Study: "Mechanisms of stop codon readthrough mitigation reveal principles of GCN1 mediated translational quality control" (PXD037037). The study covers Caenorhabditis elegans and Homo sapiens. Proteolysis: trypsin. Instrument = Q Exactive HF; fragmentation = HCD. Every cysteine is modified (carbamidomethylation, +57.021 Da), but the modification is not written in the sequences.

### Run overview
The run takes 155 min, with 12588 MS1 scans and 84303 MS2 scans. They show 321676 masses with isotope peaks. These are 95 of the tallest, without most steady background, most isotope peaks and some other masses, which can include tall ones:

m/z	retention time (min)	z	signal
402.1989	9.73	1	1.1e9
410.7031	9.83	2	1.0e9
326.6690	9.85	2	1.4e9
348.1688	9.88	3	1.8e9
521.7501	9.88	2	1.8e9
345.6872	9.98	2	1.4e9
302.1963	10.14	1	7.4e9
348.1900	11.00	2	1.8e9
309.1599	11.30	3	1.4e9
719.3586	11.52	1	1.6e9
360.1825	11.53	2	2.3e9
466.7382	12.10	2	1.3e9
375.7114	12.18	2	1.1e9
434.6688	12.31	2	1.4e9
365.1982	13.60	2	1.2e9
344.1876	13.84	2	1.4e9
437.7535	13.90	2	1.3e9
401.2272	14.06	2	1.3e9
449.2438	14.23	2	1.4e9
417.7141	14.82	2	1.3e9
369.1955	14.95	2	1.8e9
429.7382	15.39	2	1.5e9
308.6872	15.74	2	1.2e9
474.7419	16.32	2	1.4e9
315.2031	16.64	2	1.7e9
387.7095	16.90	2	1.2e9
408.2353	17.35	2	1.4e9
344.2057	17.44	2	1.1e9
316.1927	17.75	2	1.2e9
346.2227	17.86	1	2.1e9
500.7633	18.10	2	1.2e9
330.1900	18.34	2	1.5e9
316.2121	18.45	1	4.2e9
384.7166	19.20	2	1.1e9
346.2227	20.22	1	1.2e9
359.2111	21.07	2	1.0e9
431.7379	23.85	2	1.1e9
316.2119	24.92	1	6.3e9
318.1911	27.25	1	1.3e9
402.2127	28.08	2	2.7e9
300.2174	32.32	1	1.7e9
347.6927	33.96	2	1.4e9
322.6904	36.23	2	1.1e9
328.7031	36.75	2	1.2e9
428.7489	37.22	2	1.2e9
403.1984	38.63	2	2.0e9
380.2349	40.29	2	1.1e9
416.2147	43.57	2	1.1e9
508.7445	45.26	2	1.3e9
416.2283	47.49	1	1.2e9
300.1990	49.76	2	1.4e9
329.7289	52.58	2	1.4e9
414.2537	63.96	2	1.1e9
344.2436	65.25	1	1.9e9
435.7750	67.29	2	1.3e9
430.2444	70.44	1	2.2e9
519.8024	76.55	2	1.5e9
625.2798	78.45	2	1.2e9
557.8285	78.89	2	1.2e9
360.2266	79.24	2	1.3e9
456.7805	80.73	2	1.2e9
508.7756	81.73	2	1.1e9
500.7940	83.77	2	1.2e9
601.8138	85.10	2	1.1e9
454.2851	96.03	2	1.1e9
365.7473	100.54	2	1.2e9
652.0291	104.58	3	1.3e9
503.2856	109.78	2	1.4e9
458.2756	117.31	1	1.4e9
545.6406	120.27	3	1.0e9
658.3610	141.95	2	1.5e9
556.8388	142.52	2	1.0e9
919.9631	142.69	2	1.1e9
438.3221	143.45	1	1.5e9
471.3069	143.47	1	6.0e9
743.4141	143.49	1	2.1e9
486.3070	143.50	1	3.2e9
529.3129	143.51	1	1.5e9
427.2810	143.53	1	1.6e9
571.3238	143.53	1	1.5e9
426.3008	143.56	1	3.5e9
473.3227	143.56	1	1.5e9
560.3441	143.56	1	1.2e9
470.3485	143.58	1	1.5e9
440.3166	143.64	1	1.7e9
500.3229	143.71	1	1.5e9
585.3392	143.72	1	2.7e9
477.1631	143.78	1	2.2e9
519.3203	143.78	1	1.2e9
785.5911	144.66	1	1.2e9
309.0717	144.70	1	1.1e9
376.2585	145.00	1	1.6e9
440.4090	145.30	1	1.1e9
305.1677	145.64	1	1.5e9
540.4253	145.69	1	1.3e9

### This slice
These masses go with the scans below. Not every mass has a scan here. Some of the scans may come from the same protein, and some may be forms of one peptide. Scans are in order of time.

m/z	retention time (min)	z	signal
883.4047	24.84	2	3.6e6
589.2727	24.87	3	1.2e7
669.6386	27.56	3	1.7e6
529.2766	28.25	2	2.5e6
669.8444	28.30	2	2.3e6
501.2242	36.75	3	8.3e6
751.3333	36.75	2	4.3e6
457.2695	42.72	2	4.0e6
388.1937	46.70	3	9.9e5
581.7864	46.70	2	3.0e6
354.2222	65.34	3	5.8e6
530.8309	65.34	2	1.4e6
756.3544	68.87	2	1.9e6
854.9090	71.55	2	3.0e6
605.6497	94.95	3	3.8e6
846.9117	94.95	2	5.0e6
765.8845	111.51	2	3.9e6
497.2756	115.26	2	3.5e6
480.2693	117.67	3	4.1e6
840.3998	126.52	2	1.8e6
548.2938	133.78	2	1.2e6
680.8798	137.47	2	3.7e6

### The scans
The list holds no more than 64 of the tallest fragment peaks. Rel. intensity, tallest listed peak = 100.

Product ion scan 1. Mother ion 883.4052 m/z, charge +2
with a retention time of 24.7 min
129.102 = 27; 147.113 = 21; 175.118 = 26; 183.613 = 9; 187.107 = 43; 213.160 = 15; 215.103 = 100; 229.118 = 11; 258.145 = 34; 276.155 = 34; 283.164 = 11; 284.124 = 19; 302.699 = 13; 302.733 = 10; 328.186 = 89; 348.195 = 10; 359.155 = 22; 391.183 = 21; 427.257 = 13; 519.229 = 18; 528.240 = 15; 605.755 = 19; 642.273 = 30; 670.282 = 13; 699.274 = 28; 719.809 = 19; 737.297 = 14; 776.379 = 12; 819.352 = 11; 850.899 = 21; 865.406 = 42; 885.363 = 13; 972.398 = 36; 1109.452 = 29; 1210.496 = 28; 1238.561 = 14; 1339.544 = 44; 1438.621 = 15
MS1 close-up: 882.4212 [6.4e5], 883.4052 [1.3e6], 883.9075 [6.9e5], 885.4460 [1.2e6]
First choice: DVLVETHSNNEHDEK
Probability correct: 99%
From: Zinc transporter ZIP9 (zipt-9, Q9XVJ5)
Peak labels: 147.113 (y1), 276.155 (y2), 391.183 (y3), 528.240 (y4), 885.363 (y7), 972.398 (y8), 1109.452 (y9), 1210.496 (y10), 605.755 (y10++), 1339.544 (y11), 670.282 (y11++), 1438.621 (y12), 719.809 (y12++), 215.103 (b2), 328.186 (b3), 427.257 (b4), 1238.561 (b11), 129.102 (y1-H2O), 258.145 (y2-H2O), 776.379 (b7-H2O), 187.107 (a2), 213.160 (int VL), 229.118 (int VE)

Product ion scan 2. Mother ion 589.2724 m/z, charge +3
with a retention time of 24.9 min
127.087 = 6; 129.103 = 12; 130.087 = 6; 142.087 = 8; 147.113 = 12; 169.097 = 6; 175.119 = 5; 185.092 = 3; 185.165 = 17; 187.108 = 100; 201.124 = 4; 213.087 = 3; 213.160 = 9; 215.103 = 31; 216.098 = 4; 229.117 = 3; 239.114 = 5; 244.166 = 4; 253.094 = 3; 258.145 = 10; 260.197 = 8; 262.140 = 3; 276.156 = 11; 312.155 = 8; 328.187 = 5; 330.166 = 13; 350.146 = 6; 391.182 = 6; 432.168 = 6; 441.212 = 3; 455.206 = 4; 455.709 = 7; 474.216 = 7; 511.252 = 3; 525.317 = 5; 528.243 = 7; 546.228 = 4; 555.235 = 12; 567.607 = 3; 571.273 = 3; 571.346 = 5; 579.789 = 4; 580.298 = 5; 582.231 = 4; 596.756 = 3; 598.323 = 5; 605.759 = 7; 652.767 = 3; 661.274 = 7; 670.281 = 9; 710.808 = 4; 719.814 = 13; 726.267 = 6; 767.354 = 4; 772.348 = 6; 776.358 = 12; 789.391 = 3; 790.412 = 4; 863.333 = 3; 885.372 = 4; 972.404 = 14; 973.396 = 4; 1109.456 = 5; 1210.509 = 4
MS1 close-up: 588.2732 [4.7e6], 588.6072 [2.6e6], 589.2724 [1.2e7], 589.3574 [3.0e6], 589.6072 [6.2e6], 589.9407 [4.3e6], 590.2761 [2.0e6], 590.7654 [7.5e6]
Same neutral mass as scan 1, in a different charge state and at about the same time. Recurring here: that scan's y4, y7, y8, y9, y10, y10++, y11++ and y12++.
First choice: DVLVETHSNNEHDEK
Probability correct: 99%
From: Zinc transporter ZIP9 (zipt-9, Q9XVJ5)
Peak labels: 147.113 (y1), 276.156 (y2), 391.182 (y3), 528.243 (y4), 885.372 (y7), 972.404 (y8), 1109.456 (y9), 555.235 (y9++), 1210.509 (y10), 605.759 (y10++), 670.281 (y11++), 719.814 (y12++), 776.358 (y13++), 215.103 (b2), 328.187 (b3), 129.103 (y1-H2O), 130.087 (y1-NH3), 258.145 (y2-H2O), 546.228 (y9-H2O++), 596.756 (y10-H2O++), 661.274 (y11-H2O++), 710.808 (y12-H2O++), 767.354 (y13-H2O++), 187.108 (a2), 185.165 (int VL-CO), 201.124 (int VE-CO), 213.160 (int VL), 229.117 (int VE), 239.114 (int TH), 253.094 (int HD), 312.155 (int VET-H2O), 330.166 (int VET)

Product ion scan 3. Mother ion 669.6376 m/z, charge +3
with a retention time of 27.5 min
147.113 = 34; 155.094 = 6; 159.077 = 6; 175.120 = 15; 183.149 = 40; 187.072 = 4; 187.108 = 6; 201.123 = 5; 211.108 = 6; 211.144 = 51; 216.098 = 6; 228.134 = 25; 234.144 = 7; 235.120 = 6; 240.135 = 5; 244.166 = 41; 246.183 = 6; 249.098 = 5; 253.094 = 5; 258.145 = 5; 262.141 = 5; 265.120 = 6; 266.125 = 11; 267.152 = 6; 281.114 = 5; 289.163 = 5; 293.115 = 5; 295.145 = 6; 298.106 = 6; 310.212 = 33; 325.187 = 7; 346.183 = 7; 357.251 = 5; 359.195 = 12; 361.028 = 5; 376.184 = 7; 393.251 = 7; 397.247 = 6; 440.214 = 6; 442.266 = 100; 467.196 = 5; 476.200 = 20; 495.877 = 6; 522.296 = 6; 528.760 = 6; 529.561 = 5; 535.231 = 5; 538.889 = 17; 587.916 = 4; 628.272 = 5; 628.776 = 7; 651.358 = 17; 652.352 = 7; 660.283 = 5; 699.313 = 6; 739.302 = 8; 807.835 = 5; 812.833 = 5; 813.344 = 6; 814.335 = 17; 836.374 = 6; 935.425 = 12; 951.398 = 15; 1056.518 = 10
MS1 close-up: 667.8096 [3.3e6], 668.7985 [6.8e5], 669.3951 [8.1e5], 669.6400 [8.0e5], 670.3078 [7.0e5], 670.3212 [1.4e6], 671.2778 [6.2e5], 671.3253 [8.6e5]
First choice: HPDRNTDDPNAHDEFVK
Probability correct: 99%
From: DnaJ homolog subfamily C member 10 (dnj-27, Q9XWE1)
Peak labels: 147.113 (y1), 246.183 (y2), 393.251 (y3), 522.296 (y4), 1056.518 (y9), 528.760 (y9++), 935.425 (y16++), 235.120 (b2), 836.374 (b7), 951.398 (b8), 476.200 (b8++), 807.835 (b14++), 467.196 (b8-H2O++)

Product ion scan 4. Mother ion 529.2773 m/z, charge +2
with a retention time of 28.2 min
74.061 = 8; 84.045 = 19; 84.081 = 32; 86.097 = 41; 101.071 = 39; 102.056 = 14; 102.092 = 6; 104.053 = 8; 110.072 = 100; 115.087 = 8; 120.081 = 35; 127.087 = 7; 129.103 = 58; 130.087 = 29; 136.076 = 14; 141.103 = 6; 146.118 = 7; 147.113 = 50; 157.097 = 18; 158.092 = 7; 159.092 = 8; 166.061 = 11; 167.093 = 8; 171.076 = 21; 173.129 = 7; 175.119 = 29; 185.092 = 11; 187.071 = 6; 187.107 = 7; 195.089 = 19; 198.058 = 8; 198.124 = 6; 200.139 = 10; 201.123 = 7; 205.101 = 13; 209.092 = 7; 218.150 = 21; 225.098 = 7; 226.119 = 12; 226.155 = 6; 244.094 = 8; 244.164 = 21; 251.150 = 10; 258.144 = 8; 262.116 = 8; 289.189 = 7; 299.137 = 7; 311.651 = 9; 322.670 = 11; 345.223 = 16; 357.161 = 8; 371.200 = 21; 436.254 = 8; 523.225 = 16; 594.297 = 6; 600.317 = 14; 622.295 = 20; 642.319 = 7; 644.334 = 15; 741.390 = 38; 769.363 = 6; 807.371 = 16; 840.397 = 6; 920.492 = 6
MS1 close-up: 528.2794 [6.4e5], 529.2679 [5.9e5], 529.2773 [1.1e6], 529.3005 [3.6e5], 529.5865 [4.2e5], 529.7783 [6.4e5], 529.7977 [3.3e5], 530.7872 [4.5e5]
First choice: HGAEQVFAAK
Probability correct: 99%
From: Chromatin-remodeling complex ATPase chain isw-1 (isw-1, P41877)
Peak labels: 147.113 (y1), 218.150 (y2), 289.189 (y3), 436.254 (y4), 920.492 (y9), 195.089 (b2), 523.225 (b5), 262.116 (b5++), 622.295 (b6), 311.651 (b6++), 769.363 (b7), 840.397 (b8), 129.103 (y1-H2O), 130.087 (y1-NH3), 200.139 (y2-H2O), 201.123 (y2-NH3), 167.093 (a2), 594.297 (a6), 84.045 (imm(E-H2O)), 84.081 (imm(K-NH3)), 101.071 (imm(Q)), 102.056 (imm(E)), 110.072 (imm(H)), 120.081 (imm(F))

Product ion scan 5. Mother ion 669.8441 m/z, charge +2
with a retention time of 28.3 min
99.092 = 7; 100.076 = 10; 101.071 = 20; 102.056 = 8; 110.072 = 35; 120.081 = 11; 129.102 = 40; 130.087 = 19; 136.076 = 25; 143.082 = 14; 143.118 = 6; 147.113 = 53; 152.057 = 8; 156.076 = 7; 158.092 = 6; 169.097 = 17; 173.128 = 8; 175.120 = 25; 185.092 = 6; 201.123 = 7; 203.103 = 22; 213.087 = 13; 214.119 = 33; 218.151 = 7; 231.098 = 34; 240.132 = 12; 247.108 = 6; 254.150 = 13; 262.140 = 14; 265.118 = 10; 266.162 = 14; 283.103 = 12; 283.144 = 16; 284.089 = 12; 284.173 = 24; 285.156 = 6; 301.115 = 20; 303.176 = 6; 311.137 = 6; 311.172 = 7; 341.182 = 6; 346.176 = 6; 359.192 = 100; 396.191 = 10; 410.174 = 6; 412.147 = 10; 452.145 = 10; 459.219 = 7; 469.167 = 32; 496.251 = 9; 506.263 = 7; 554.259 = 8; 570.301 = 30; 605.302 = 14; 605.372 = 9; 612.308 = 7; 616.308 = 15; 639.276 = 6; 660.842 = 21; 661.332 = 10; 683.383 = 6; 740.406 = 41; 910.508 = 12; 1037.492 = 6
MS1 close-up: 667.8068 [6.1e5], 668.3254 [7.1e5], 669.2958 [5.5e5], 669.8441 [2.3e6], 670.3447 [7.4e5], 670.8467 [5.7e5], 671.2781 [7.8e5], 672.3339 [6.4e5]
First choice: QGDQGIGIGTQHK
Probability correct: 99%
From: DnaJ homolog subfamily C member 10 (dnj-27, Q9XWE1)
Peak labels: 147.113 (y1), 284.173 (y2), 570.301 (y5), 683.383 (y6), 740.406 (y7), 910.508 (y9), 301.115 (b3), 129.102 (y1-H2O), 130.087 (y1-NH3), 266.162 (y2-H2O), 496.251 (y4-NH3), 283.103 (b3-H2O), 284.089 (b3-NH3), 412.147 (b4-NH3), 469.167 (b5-NH3), 639.276 (b7-NH3), 101.071 (a1), 158.092 (a2), 660.842 (prec-H2O++), 661.332 (prec-NH3++), 110.072 (imm(H))

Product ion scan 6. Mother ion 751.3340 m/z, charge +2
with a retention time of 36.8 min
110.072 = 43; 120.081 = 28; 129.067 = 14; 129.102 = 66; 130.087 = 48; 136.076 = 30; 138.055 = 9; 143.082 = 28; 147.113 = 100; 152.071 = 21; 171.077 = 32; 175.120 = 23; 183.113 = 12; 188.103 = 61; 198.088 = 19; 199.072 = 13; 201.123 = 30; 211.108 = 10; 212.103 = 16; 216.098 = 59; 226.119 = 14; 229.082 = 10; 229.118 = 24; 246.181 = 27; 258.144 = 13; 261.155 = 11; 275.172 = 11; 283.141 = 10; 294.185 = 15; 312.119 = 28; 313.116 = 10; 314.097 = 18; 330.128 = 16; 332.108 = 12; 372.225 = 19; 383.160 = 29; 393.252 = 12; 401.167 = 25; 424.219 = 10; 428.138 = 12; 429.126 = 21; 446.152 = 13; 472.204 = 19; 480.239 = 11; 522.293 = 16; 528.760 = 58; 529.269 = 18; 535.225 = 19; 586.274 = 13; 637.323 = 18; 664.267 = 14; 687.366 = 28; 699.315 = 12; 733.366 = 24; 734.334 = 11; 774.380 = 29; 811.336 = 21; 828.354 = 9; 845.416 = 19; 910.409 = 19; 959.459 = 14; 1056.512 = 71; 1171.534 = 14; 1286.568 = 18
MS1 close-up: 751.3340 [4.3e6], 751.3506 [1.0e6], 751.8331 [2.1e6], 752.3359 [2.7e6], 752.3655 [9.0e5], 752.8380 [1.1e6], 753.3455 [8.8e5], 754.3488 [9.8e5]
Compared with scan 3, this peptide measures about 505.24 Da lighter. Recurring here: scan 3's y1, y2, y3, y4, y9 and y9++. Shifted by that mass: that scan's b8 to 446.152 (b4 here).
First choice: NTDDPNAHDEFVK
Probability correct: 99%
From: DnaJ homolog subfamily C member 10 (dnj-27, Q9XWE1)
Peak labels: 147.113 (y1), 246.181 (y2), 393.252 (y3), 522.293 (y4), 637.323 (y5), 774.380 (y6), 845.416 (y7), 959.459 (y8), 1056.512 (y9), 528.760 (y9++), 1171.534 (y10), 586.274 (y10++), 1286.568 (y11), 216.098 (b2), 446.152 (b4), 129.102 (y1-H2O), 130.087 (y1-NH3), 198.088 (b2-H2O), 199.072 (b2-NH3), 313.116 (b3-H2O), 314.097 (b3-NH3), 428.138 (b4-H2O), 429.126 (b4-NH3), 188.103 (a2), 212.103 (int PN), 283.141 (int PNA), 332.108 (int TDD), 535.225 (int PNAHD), 664.267 (int PNAHDE), 110.072 (imm(H)), 120.081 (imm(F))

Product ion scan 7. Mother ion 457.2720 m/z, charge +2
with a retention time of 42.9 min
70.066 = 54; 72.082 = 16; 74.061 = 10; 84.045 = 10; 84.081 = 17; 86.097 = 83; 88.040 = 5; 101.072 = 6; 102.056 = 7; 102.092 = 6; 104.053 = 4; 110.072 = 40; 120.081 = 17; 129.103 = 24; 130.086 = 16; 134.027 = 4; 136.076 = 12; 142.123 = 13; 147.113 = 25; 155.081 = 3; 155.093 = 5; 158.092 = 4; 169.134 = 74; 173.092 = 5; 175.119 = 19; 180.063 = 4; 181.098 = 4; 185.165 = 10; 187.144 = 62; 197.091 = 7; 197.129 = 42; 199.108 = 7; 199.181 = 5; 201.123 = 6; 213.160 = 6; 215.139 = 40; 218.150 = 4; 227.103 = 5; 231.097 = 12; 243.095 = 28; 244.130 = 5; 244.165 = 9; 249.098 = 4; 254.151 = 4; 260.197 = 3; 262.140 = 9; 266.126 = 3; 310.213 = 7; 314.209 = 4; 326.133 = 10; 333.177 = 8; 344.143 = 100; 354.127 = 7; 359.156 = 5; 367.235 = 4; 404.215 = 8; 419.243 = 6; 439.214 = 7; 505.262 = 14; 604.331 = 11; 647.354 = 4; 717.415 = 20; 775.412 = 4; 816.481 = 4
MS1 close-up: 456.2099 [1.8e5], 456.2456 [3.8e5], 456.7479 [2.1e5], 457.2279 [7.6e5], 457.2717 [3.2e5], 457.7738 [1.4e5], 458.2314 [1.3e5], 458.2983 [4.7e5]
First choice: PVIVTAADK
Probability correct: 99%
From: Chromatin-remodeling complex ATPase chain isw-1 (isw-1, P41877)
Peak labels: 147.113 (y1), 262.140 (y2), 333.177 (y3), 404.215 (y4), 505.262 (y5), 604.331 (y6), 717.415 (y7), 816.481 (y8), 197.129 (b2), 310.213 (b3), 129.103 (y1-H2O), 130.086 (y1-NH3), 244.130 (y2-H2O), 169.134 (a2), 155.081 (int TA-H2O), 173.092 (int TA), 185.165 (int VI-CO), 201.123 (int VT), 213.160 (int VI), 314.209 (int IVT), 359.156 (int TAAD), 70.066 (imm(P)), 72.082 (imm(V)), 74.061 (imm(T)), 84.081 (imm(K-NH3)), 86.097 (imm(L/I)), 88.040 (imm(D))

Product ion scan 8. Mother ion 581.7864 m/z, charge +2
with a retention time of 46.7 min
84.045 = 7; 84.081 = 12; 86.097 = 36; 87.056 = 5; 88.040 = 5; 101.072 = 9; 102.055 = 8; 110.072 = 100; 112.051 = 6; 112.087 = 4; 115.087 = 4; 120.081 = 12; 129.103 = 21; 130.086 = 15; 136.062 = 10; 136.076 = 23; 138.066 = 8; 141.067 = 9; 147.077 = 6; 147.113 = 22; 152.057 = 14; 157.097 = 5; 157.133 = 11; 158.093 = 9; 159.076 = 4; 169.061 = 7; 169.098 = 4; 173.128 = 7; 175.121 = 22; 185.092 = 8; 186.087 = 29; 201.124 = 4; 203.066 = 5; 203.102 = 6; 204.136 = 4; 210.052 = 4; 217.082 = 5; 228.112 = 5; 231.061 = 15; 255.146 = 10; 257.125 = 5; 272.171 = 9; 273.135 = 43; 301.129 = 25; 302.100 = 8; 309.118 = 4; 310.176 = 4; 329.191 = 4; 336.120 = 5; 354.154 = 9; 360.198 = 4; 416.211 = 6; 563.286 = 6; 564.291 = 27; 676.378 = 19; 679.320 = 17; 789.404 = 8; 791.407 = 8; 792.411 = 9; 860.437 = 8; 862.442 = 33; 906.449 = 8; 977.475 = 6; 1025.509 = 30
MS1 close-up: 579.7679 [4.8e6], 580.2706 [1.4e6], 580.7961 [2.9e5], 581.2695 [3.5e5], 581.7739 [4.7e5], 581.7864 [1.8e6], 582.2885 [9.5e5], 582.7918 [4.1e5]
First choice: HYADQLYPR
Probability correct: 99%
From: TEStin (Human testis-derived transcript) homolog (tes-1, Q17525)
Peak labels: 175.121 (y1), 272.171 (y2), 676.378 (y5), 791.407 (y6), 862.442 (y7), 1025.509 (y8), 301.129 (b2), 158.093 (y1-NH3), 255.146 (y2-NH3), 354.154 (b3-H2O), 273.135 (a2), 84.045 (imm(Q-NH3)), 86.097 (imm(L/I)), 88.040 (imm(D)), 101.072 (imm(Q)), 110.072 (imm(H)), 112.087 (imm(R-NH3)), 136.076 (imm(Y))

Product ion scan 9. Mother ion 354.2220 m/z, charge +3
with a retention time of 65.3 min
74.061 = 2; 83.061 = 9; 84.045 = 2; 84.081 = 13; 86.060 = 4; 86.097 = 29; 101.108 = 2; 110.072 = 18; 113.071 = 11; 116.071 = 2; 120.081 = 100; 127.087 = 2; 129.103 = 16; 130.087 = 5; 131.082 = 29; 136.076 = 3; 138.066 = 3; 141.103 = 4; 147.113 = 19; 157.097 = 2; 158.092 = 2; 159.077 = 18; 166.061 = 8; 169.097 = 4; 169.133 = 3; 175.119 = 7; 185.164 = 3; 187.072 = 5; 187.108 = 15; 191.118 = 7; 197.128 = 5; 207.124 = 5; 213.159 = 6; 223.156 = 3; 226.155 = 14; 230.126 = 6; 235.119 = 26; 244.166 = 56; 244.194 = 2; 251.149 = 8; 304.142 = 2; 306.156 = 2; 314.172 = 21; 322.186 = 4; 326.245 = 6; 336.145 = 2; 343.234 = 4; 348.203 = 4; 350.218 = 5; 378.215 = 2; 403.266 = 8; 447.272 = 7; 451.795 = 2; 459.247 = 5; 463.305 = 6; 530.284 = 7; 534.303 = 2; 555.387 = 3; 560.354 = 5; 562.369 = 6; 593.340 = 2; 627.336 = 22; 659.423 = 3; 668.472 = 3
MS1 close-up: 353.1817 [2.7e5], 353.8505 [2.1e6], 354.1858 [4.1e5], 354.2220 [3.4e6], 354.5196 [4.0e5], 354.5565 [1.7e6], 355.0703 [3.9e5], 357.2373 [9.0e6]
First choice: ASPHLVIVPK
Probability correct: 99%
From: Chromatin-remodeling complex ATPase chain isw-1 (isw-1, P41877)
Peak labels: 147.113 (y1), 74.061 (y1++), 244.166 (y2), 343.234 (y3), 555.387 (y5), 668.472 (y6), 403.266 (y7++), 451.795 (y8++), 159.077 (b2), 129.103 (y1-H2O), 130.087 (y1-NH3), 226.155 (y2-H2O), 131.082 (a2), 326.245 (int LVI), 348.203 (int PHL), 350.218 (int HLV), 447.272 (int PHLV), 463.305 (int HLVI), 560.354 (int PHLVI), 659.423 (int PHLVIV), 84.081 (imm(K-NH3)), 86.097 (imm(L/I)), 101.108 (imm(K)), 110.072 (imm(H))

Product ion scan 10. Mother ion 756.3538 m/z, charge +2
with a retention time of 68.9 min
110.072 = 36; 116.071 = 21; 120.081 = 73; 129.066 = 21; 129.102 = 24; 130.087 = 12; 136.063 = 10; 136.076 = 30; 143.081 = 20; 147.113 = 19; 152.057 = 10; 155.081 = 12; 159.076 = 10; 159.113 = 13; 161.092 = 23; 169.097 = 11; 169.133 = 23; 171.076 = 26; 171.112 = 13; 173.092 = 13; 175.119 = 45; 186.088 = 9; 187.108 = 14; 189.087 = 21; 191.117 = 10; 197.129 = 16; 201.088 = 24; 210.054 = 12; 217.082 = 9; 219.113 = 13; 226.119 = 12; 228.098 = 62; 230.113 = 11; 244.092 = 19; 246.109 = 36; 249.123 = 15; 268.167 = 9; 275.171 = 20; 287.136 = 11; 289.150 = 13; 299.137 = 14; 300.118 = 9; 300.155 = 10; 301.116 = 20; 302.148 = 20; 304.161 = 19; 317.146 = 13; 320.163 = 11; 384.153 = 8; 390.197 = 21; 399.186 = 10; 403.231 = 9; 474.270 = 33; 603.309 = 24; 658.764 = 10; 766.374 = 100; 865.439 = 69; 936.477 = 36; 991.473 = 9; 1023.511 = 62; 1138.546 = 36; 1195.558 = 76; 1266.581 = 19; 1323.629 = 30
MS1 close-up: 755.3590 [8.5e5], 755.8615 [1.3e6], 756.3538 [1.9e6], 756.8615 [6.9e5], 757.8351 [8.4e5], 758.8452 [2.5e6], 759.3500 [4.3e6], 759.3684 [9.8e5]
First choice: STGAGDSAVYEAVER
Probability correct: 99%
From: Inorganic pyrophosphatase 1 (pyp-1, Q18680)
Peak labels: 175.119 (y1), 304.161 (y2), 403.231 (y3), 474.270 (y4), 603.309 (y5), 766.374 (y6), 865.439 (y7), 936.477 (y8), 1023.511 (y9), 1138.546 (y10), 1195.558 (y11), 1323.629 (y13), 189.087 (b2), 246.109 (b3), 317.146 (b4), 287.136 (y2-NH3), 171.076 (b2-H2O), 228.098 (b3-H2O), 299.137 (b4-H2O), 161.092 (a2), 289.150 (a4), 129.066 (int GA), 159.076 (int TG), 171.112 (int AV), 173.092 (int EA-CO), 186.088 (int GAG), 201.088 (int EA), 230.113 (int TGA), 244.092 (int AGD), 300.155 (int EAV), 301.116 (int GAGD), 136.076 (imm(Y))

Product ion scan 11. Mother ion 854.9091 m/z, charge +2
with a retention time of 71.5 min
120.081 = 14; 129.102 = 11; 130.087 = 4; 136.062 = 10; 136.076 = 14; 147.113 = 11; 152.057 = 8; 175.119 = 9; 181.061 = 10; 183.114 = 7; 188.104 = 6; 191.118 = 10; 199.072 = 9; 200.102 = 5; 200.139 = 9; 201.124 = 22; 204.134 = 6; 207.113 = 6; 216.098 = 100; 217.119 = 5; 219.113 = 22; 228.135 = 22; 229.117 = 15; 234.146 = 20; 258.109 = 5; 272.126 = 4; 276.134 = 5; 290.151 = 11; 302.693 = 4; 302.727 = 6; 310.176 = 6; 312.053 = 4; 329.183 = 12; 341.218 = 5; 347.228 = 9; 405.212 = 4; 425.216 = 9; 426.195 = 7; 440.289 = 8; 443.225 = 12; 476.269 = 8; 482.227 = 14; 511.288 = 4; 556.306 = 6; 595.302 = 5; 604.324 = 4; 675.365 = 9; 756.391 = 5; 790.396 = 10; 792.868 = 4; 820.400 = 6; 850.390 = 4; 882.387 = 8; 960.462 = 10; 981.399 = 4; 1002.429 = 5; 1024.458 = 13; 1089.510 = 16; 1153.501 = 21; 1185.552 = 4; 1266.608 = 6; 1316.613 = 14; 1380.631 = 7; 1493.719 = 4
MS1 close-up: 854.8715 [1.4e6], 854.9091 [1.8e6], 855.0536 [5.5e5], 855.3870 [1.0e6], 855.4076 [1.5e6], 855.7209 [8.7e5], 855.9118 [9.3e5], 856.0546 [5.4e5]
First choice: SQINIESM(+15.99)DAQEISK
Probability correct: 99%
From: DnaJ homolog subfamily C member 10 (dnj-27, Q9XWE1)
Peak labels: 147.113 (y1), 234.146 (y2), 347.228 (y3), 476.269 (y4), 604.324 (y5), 675.365 (y6), 790.396 (y7), 1024.458 (y9), 1153.501 (y10), 1266.608 (y11), 1380.631 (y12), 1493.719 (y13), 216.098 (b2), 329.183 (b3), 443.225 (b4), 556.306 (b5), 129.102 (y1-H2O), 130.087 (y1-NH3), 217.119 (y2-NH3), 960.462 (y9-CH4SO), 1089.510 (y10-CH4SO), 199.072 (b2-NH3), 425.216 (b4-H2O), 426.195 (b4-NH3), 188.104 (a2), 183.114 (int IS-H2O), 200.102 (int AQ), 200.139 (int IN-CO), 201.124 (int IS), 228.135 (int IN), 258.109 (int QE), 341.218 (int INI)

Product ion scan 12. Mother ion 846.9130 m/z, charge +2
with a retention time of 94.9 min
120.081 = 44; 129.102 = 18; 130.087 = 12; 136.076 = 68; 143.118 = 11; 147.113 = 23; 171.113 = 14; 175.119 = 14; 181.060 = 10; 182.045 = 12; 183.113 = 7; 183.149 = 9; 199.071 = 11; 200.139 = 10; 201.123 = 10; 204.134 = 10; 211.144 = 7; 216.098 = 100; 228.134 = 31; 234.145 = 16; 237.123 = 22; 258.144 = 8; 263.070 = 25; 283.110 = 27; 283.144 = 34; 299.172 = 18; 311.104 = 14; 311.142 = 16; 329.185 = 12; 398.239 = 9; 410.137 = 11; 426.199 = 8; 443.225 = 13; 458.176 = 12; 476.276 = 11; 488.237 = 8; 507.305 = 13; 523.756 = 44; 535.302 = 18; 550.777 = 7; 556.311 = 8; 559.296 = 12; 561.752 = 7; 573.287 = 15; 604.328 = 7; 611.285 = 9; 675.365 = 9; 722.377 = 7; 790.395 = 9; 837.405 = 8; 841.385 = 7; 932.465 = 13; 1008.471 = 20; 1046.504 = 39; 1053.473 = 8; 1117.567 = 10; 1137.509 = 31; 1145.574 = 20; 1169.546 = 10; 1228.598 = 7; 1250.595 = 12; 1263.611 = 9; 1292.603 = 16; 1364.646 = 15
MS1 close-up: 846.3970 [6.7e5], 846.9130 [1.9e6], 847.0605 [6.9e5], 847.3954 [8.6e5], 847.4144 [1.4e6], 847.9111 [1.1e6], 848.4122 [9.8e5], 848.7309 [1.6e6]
Compared with scan 11, this peptide measures about 15.99 Da lighter. The peaks in common include scan 11's b4, b5, y1, y2, y4, y5, y6 and y7. Shifted by that mass: that scan's y9 to 1008.471, y10 to 1137.509, y11 to 1250.595, y12 to 1364.646.
First choice: SQINIESMDAQEISK
Probability correct: 99%
From: DnaJ homolog subfamily C member 10 (dnj-27, Q9XWE1)
Peak labels: 147.113 (y1), 234.145 (y2), 476.276 (y4), 604.328 (y5), 675.365 (y6), 790.395 (y7), 1008.471 (y9), 1137.509 (y10), 1250.595 (y11), 1364.646 (y12), 216.098 (b2), 329.185 (b3), 443.225 (b4), 556.311 (b5), 129.102 (y1-H2O), 130.087 (y1-NH3), 199.071 (b2-NH3), 426.199 (b4-NH3)

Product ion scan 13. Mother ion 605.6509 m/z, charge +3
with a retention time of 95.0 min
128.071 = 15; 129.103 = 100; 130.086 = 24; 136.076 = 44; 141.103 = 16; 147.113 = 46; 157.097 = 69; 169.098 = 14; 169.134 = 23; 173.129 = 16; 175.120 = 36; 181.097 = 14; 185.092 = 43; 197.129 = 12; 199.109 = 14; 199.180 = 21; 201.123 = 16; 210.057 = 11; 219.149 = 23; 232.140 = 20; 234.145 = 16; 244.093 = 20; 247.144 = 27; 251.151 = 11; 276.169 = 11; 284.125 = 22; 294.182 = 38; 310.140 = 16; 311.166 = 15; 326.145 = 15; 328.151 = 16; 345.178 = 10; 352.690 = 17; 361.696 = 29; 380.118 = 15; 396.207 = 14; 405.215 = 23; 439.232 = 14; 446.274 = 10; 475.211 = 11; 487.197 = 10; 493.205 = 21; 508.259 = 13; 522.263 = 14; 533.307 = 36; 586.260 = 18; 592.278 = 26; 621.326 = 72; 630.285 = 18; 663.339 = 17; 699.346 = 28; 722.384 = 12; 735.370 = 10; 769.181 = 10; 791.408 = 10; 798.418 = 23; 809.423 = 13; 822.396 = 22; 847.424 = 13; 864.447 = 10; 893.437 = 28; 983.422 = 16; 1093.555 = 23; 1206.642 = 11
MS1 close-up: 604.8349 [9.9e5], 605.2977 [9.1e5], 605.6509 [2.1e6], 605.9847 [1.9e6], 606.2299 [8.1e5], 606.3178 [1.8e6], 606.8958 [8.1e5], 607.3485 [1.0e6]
First choice: SPVSTHLSLASNPTEFK
Probability correct: 99%
From: Uncharacterized protein ZK512.8 (ZK512.8, P34646)
Peak labels: 147.113 (y1), 294.182 (y2), 621.326 (y5), 311.166 (y5++), 735.370 (y6), 822.396 (y7), 893.437 (y8), 1093.555 (y10), 1206.642 (y11), 864.447 (y16++), 185.092 (b2), 722.384 (b7), 361.696 (b7++), 809.423 (b8), 405.215 (b8++), 129.103 (y1-H2O), 130.086 (y1-NH3), 276.169 (y2-H2O), 663.339 (y12-H2O++), 352.690 (b7-H2O++), 791.408 (b8-H2O), 396.207 (b8-H2O++), 157.097 (a2), 310.140 (int PTE-H2O), 326.145 (int STH), 328.151 (int PTE), 439.232 (int STHL)

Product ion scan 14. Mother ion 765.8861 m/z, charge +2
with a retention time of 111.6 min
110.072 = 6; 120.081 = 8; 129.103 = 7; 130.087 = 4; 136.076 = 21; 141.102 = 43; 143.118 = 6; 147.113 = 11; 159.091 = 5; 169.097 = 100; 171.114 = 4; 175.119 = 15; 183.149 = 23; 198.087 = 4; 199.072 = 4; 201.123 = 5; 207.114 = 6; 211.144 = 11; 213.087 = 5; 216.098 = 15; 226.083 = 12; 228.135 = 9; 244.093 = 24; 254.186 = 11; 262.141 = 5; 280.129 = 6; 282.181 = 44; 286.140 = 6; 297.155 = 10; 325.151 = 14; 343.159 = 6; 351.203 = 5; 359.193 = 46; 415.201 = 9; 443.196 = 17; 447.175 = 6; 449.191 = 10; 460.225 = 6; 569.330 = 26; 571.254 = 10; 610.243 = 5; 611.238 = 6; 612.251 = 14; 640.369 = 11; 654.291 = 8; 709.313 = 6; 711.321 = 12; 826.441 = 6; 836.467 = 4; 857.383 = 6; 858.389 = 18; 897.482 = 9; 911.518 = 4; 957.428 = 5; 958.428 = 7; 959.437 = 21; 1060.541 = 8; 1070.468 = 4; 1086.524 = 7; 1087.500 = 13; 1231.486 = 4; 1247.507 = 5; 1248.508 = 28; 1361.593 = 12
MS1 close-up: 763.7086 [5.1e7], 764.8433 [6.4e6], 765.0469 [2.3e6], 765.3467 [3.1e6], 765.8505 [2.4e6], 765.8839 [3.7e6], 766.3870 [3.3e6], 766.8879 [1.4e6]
First choice: ENVQYAWAPLPDK
Probability correct: 99%
From: TEStin (Human testis-derived transcript) homolog (tes-1, Q17525)
Peak labels: 147.113 (y1), 262.141 (y2), 359.193 (y3), 569.330 (y5), 640.369 (y6), 826.441 (y7), 897.482 (y8), 1060.541 (y9), 244.093 (b2), 343.159 (b3), 129.103 (y1-H2O), 130.087 (y1-NH3), 226.083 (b2-H2O), 325.151 (b3-H2O), 216.098 (a2), 282.181 (int APL), 136.076 (imm(Y)), 159.091 (imm(W))

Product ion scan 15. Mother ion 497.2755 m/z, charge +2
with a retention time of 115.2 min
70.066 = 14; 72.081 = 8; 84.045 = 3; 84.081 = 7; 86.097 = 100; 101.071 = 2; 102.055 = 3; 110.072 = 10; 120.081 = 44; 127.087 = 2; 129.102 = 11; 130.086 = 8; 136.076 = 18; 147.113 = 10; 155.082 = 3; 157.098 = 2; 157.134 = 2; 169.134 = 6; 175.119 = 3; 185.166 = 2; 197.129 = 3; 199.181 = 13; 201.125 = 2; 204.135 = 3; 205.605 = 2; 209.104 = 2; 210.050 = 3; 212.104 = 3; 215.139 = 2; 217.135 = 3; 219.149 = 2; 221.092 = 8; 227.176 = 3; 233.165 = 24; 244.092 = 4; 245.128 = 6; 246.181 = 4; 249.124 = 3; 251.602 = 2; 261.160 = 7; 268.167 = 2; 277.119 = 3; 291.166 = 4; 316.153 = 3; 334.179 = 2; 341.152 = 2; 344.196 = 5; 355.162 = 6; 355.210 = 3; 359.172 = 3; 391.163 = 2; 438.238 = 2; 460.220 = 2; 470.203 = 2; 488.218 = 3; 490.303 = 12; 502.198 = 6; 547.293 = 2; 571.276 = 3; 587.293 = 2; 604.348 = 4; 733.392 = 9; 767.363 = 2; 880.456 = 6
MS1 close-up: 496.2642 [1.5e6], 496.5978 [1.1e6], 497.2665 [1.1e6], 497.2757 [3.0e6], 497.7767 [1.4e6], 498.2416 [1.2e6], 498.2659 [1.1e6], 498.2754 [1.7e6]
First choice: ISKM(+15.99)KEGGK
Probability correct: 70%
From: Uncharacterized protein ZK512.8 (ZK512.8, P34646), if the peptide is right
Peak labels: 147.113 (y1), 204.135 (y2), 261.160 (y3), 880.456 (y8), 201.125 (b2), 604.348 (b5), 733.392 (b6), 129.102 (y1-H2O), 130.086 (y1-NH3), 244.092 (int EGG), 84.045 (imm(E-H2O)), 84.081 (imm(K-NH3)), 86.097 (imm(L/I)), 102.055 (imm(E))

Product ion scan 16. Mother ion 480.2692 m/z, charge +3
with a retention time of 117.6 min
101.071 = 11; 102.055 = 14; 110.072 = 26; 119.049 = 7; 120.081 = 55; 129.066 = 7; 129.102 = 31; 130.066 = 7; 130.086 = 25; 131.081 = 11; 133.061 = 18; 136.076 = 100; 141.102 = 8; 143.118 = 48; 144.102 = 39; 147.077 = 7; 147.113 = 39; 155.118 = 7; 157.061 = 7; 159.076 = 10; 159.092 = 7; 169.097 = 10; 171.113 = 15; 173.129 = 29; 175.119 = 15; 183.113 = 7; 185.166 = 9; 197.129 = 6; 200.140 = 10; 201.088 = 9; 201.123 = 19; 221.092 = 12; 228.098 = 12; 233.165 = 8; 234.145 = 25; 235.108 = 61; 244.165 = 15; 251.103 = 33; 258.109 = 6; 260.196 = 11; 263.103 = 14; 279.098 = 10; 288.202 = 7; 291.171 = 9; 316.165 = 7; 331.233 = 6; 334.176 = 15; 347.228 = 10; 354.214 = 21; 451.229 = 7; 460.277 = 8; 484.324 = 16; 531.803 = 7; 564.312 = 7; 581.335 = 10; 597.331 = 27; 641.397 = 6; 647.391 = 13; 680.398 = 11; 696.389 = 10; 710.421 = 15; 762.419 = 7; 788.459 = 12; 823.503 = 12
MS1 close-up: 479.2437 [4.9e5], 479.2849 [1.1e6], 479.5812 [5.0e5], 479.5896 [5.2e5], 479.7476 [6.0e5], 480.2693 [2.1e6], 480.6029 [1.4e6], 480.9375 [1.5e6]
First choice: LSSAEQLLHEALK
Probability correct: 99%
From: Tetratricopeptide repeat protein 7 N-terminal domain-containing protein (ttc-7, H2KYB6)
Peak labels: 147.113 (y1), 260.196 (y2), 331.233 (y3), 460.277 (y4), 597.331 (y5), 710.421 (y6), 823.503 (y7), 201.123 (b2), 129.102 (y1-H2O), 130.086 (y1-NH3), 531.803 (y9-H2O++), 183.113 (b2-H2O), 173.129 (a2), 451.229 (int LHEA), 101.071 (imm(Q)), 102.055 (imm(E)), 110.072 (imm(H))

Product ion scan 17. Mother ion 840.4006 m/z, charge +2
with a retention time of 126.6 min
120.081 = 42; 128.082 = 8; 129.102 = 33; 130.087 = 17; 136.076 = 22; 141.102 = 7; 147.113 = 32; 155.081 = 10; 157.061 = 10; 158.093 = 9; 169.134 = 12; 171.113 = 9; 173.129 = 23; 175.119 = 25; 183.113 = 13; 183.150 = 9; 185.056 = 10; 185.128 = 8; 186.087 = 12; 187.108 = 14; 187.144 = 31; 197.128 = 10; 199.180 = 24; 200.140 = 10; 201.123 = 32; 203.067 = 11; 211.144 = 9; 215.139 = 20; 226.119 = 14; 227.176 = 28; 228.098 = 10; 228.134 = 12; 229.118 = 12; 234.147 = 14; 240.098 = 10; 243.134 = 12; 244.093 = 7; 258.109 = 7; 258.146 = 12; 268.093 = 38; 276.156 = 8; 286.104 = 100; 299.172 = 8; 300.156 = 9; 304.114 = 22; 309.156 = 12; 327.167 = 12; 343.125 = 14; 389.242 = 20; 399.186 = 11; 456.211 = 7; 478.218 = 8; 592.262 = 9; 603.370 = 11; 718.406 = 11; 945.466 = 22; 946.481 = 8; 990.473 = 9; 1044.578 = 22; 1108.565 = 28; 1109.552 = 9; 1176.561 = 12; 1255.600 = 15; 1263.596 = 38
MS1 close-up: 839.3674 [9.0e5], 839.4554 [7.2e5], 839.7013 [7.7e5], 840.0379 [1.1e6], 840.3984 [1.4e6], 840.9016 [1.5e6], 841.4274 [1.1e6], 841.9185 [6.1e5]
First choice: DSTISDDDIDTILEK
Probability correct: 99%
From: Chromatin-remodeling complex ATPase chain isw-1 (isw-1, P41877)
Peak labels: 147.113 (y1), 276.156 (y2), 389.242 (y3), 603.370 (y5), 718.406 (y6), 1176.561 (y10), 1263.596 (y11), 203.067 (b2), 304.114 (b3), 129.102 (y1-H2O), 130.087 (y1-NH3), 258.146 (y2-H2O), 185.056 (b2-H2O), 286.104 (b3-H2O), 399.186 (b4-H2O)

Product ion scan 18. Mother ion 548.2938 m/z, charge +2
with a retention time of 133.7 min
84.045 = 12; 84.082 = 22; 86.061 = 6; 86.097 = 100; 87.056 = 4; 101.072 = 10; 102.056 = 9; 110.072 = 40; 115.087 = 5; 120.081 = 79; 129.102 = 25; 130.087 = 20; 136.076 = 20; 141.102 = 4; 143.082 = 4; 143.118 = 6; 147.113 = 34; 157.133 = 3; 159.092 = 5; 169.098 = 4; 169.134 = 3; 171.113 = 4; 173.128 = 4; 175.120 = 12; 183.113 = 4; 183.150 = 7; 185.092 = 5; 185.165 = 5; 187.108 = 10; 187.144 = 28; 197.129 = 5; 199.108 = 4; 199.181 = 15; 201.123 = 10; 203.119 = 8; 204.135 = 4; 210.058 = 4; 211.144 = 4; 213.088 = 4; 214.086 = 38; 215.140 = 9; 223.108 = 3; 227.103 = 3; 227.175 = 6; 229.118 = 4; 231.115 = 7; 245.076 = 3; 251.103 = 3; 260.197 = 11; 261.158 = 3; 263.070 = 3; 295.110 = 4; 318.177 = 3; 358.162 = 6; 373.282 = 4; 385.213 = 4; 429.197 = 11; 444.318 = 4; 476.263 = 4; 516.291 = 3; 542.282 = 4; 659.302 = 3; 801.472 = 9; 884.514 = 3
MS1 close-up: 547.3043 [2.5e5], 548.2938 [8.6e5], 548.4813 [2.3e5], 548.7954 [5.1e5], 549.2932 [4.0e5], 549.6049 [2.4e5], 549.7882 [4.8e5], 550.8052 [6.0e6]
First choice: FM(+15.99)DEIALLK
Probability correct: 98%
From: Uncharacterized protein ZK512.8 (ZK512.8, P34646)
Peak labels: 147.113 (y1), 260.197 (y2), 373.282 (y3), 444.318 (y4), 801.472 (y7), 295.110 (b2), 129.102 (y1-H2O), 130.087 (y1-NH3), 884.514 (y8-CH4SO), 231.115 (b2-CH4SO), 659.302 (b6-CH4SO), 516.291 (prec-CH4SO++), 358.162 (int DEI), 429.197 (int DEIA), 84.045 (imm(E-H2O)), 84.082 (imm(K-NH3)), 86.097 (imm(L/I)), 102.056 (imm(E)), 120.081 (imm(F))

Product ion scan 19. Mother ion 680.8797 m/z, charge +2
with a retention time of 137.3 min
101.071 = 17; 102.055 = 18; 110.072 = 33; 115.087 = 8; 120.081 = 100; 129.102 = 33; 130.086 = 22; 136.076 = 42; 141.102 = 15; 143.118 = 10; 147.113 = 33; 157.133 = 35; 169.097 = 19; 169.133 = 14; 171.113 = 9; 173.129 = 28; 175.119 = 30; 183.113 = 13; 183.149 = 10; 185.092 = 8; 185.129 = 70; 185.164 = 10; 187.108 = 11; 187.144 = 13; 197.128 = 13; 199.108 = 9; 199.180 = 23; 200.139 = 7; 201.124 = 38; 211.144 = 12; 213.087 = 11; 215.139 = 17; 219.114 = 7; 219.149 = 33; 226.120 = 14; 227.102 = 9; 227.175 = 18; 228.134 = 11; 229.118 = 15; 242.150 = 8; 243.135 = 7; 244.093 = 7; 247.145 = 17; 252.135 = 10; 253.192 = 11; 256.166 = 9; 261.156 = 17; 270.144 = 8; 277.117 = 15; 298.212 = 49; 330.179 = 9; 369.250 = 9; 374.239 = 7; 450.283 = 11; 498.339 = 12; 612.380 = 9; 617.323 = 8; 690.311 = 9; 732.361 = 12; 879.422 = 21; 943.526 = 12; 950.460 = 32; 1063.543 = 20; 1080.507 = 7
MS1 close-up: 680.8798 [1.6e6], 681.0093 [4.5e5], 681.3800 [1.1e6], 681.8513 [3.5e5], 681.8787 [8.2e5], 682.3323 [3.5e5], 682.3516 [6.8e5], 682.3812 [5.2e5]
First choice: LAILAFDENLNK
Probability correct: 99%
From: Nucleolar protein 9 (CELE_ZK792.5, Q23591)
Peak labels: 147.113 (y1), 261.156 (y2), 374.239 (y3), 617.323 (y5), 879.422 (y7), 950.460 (y8), 1063.543 (y9), 185.129 (b2), 298.212 (b3), 129.102 (y1-H2O), 130.086 (y1-NH3), 157.133 (a2), 369.250 (int AILA), 102.055 (imm(E)), 120.081 (imm(F))

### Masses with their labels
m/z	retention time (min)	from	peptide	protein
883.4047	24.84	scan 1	DVLVETHSNNEHDEK	zipt-9
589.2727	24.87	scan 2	DVLVETHSNNEHDEK	zipt-9
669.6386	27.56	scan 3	HPDRNTDDPNAHDEFVK	dnj-27
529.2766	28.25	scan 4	HGAEQVFAAK	isw-1
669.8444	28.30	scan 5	QGDQGIGIGTQHK	dnj-27
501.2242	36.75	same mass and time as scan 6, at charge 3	NTDDPNAHDEFVK	dnj-27
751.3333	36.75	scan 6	NTDDPNAHDEFVK	dnj-27
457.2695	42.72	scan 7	PVIVTAADK	isw-1
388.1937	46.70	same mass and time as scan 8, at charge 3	HYADQLYPR	tes-1
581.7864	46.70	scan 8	HYADQLYPR	tes-1
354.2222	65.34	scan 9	ASPHLVIVPK	isw-1
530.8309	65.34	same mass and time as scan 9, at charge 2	ASPHLVIVPK	isw-1
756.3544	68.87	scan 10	STGAGDSAVYEAVER	pyp-1
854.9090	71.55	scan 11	SQINIESM(+15.99)DAQEISK	dnj-27
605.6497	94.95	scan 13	SPVSTHLSLASNPTEFK	ZK512.8
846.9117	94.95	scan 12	SQINIESMDAQEISK	dnj-27
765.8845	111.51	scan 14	ENVQYAWAPLPDK	tes-1
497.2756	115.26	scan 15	ISKM(+15.99)KEGGK (uncertain)	ZK512.8, if the peptide is right
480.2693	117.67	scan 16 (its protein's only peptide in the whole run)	LSSAEQLLHEALK	ttc-7 (rests on one peptide)
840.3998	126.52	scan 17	DSTISDDDIDTILEK	isw-1
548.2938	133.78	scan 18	FM(+15.99)DEIALLK	ZK512.8
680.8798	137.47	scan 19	LAILAFDENLNK	Nucleolar protein 9 (Q23591)

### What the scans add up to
- Scans 3, 5, 6, 11 and 12: 4 peptides of DnaJ homolog subfamily C member 10 (dnj-27, Q9XWE1). These scans cover residues 48-64, 310-324 and 757-769 of its 788 residues.
- Scans 4, 7, 9 and 17: 4 peptides of Chromatin-remodeling complex ATPase chain isw-1 (isw-1, P41877). These scans cover residues 181-190, 607-631 and 976-984 of its 1009 residues.
- Scans 8 and 14: 2 peptides of TEStin (Human testis-derived transcript) homolog (tes-1, Q17525). These scans cover residues 151-163 and 328-336 of its 465 residues.
- Scans 13 and 18: 2 peptides of Uncharacterized protein ZK512.8 (ZK512.8, P34646). These scans cover residues 43-68 of its 171 residues. Scan 15 may belong here too.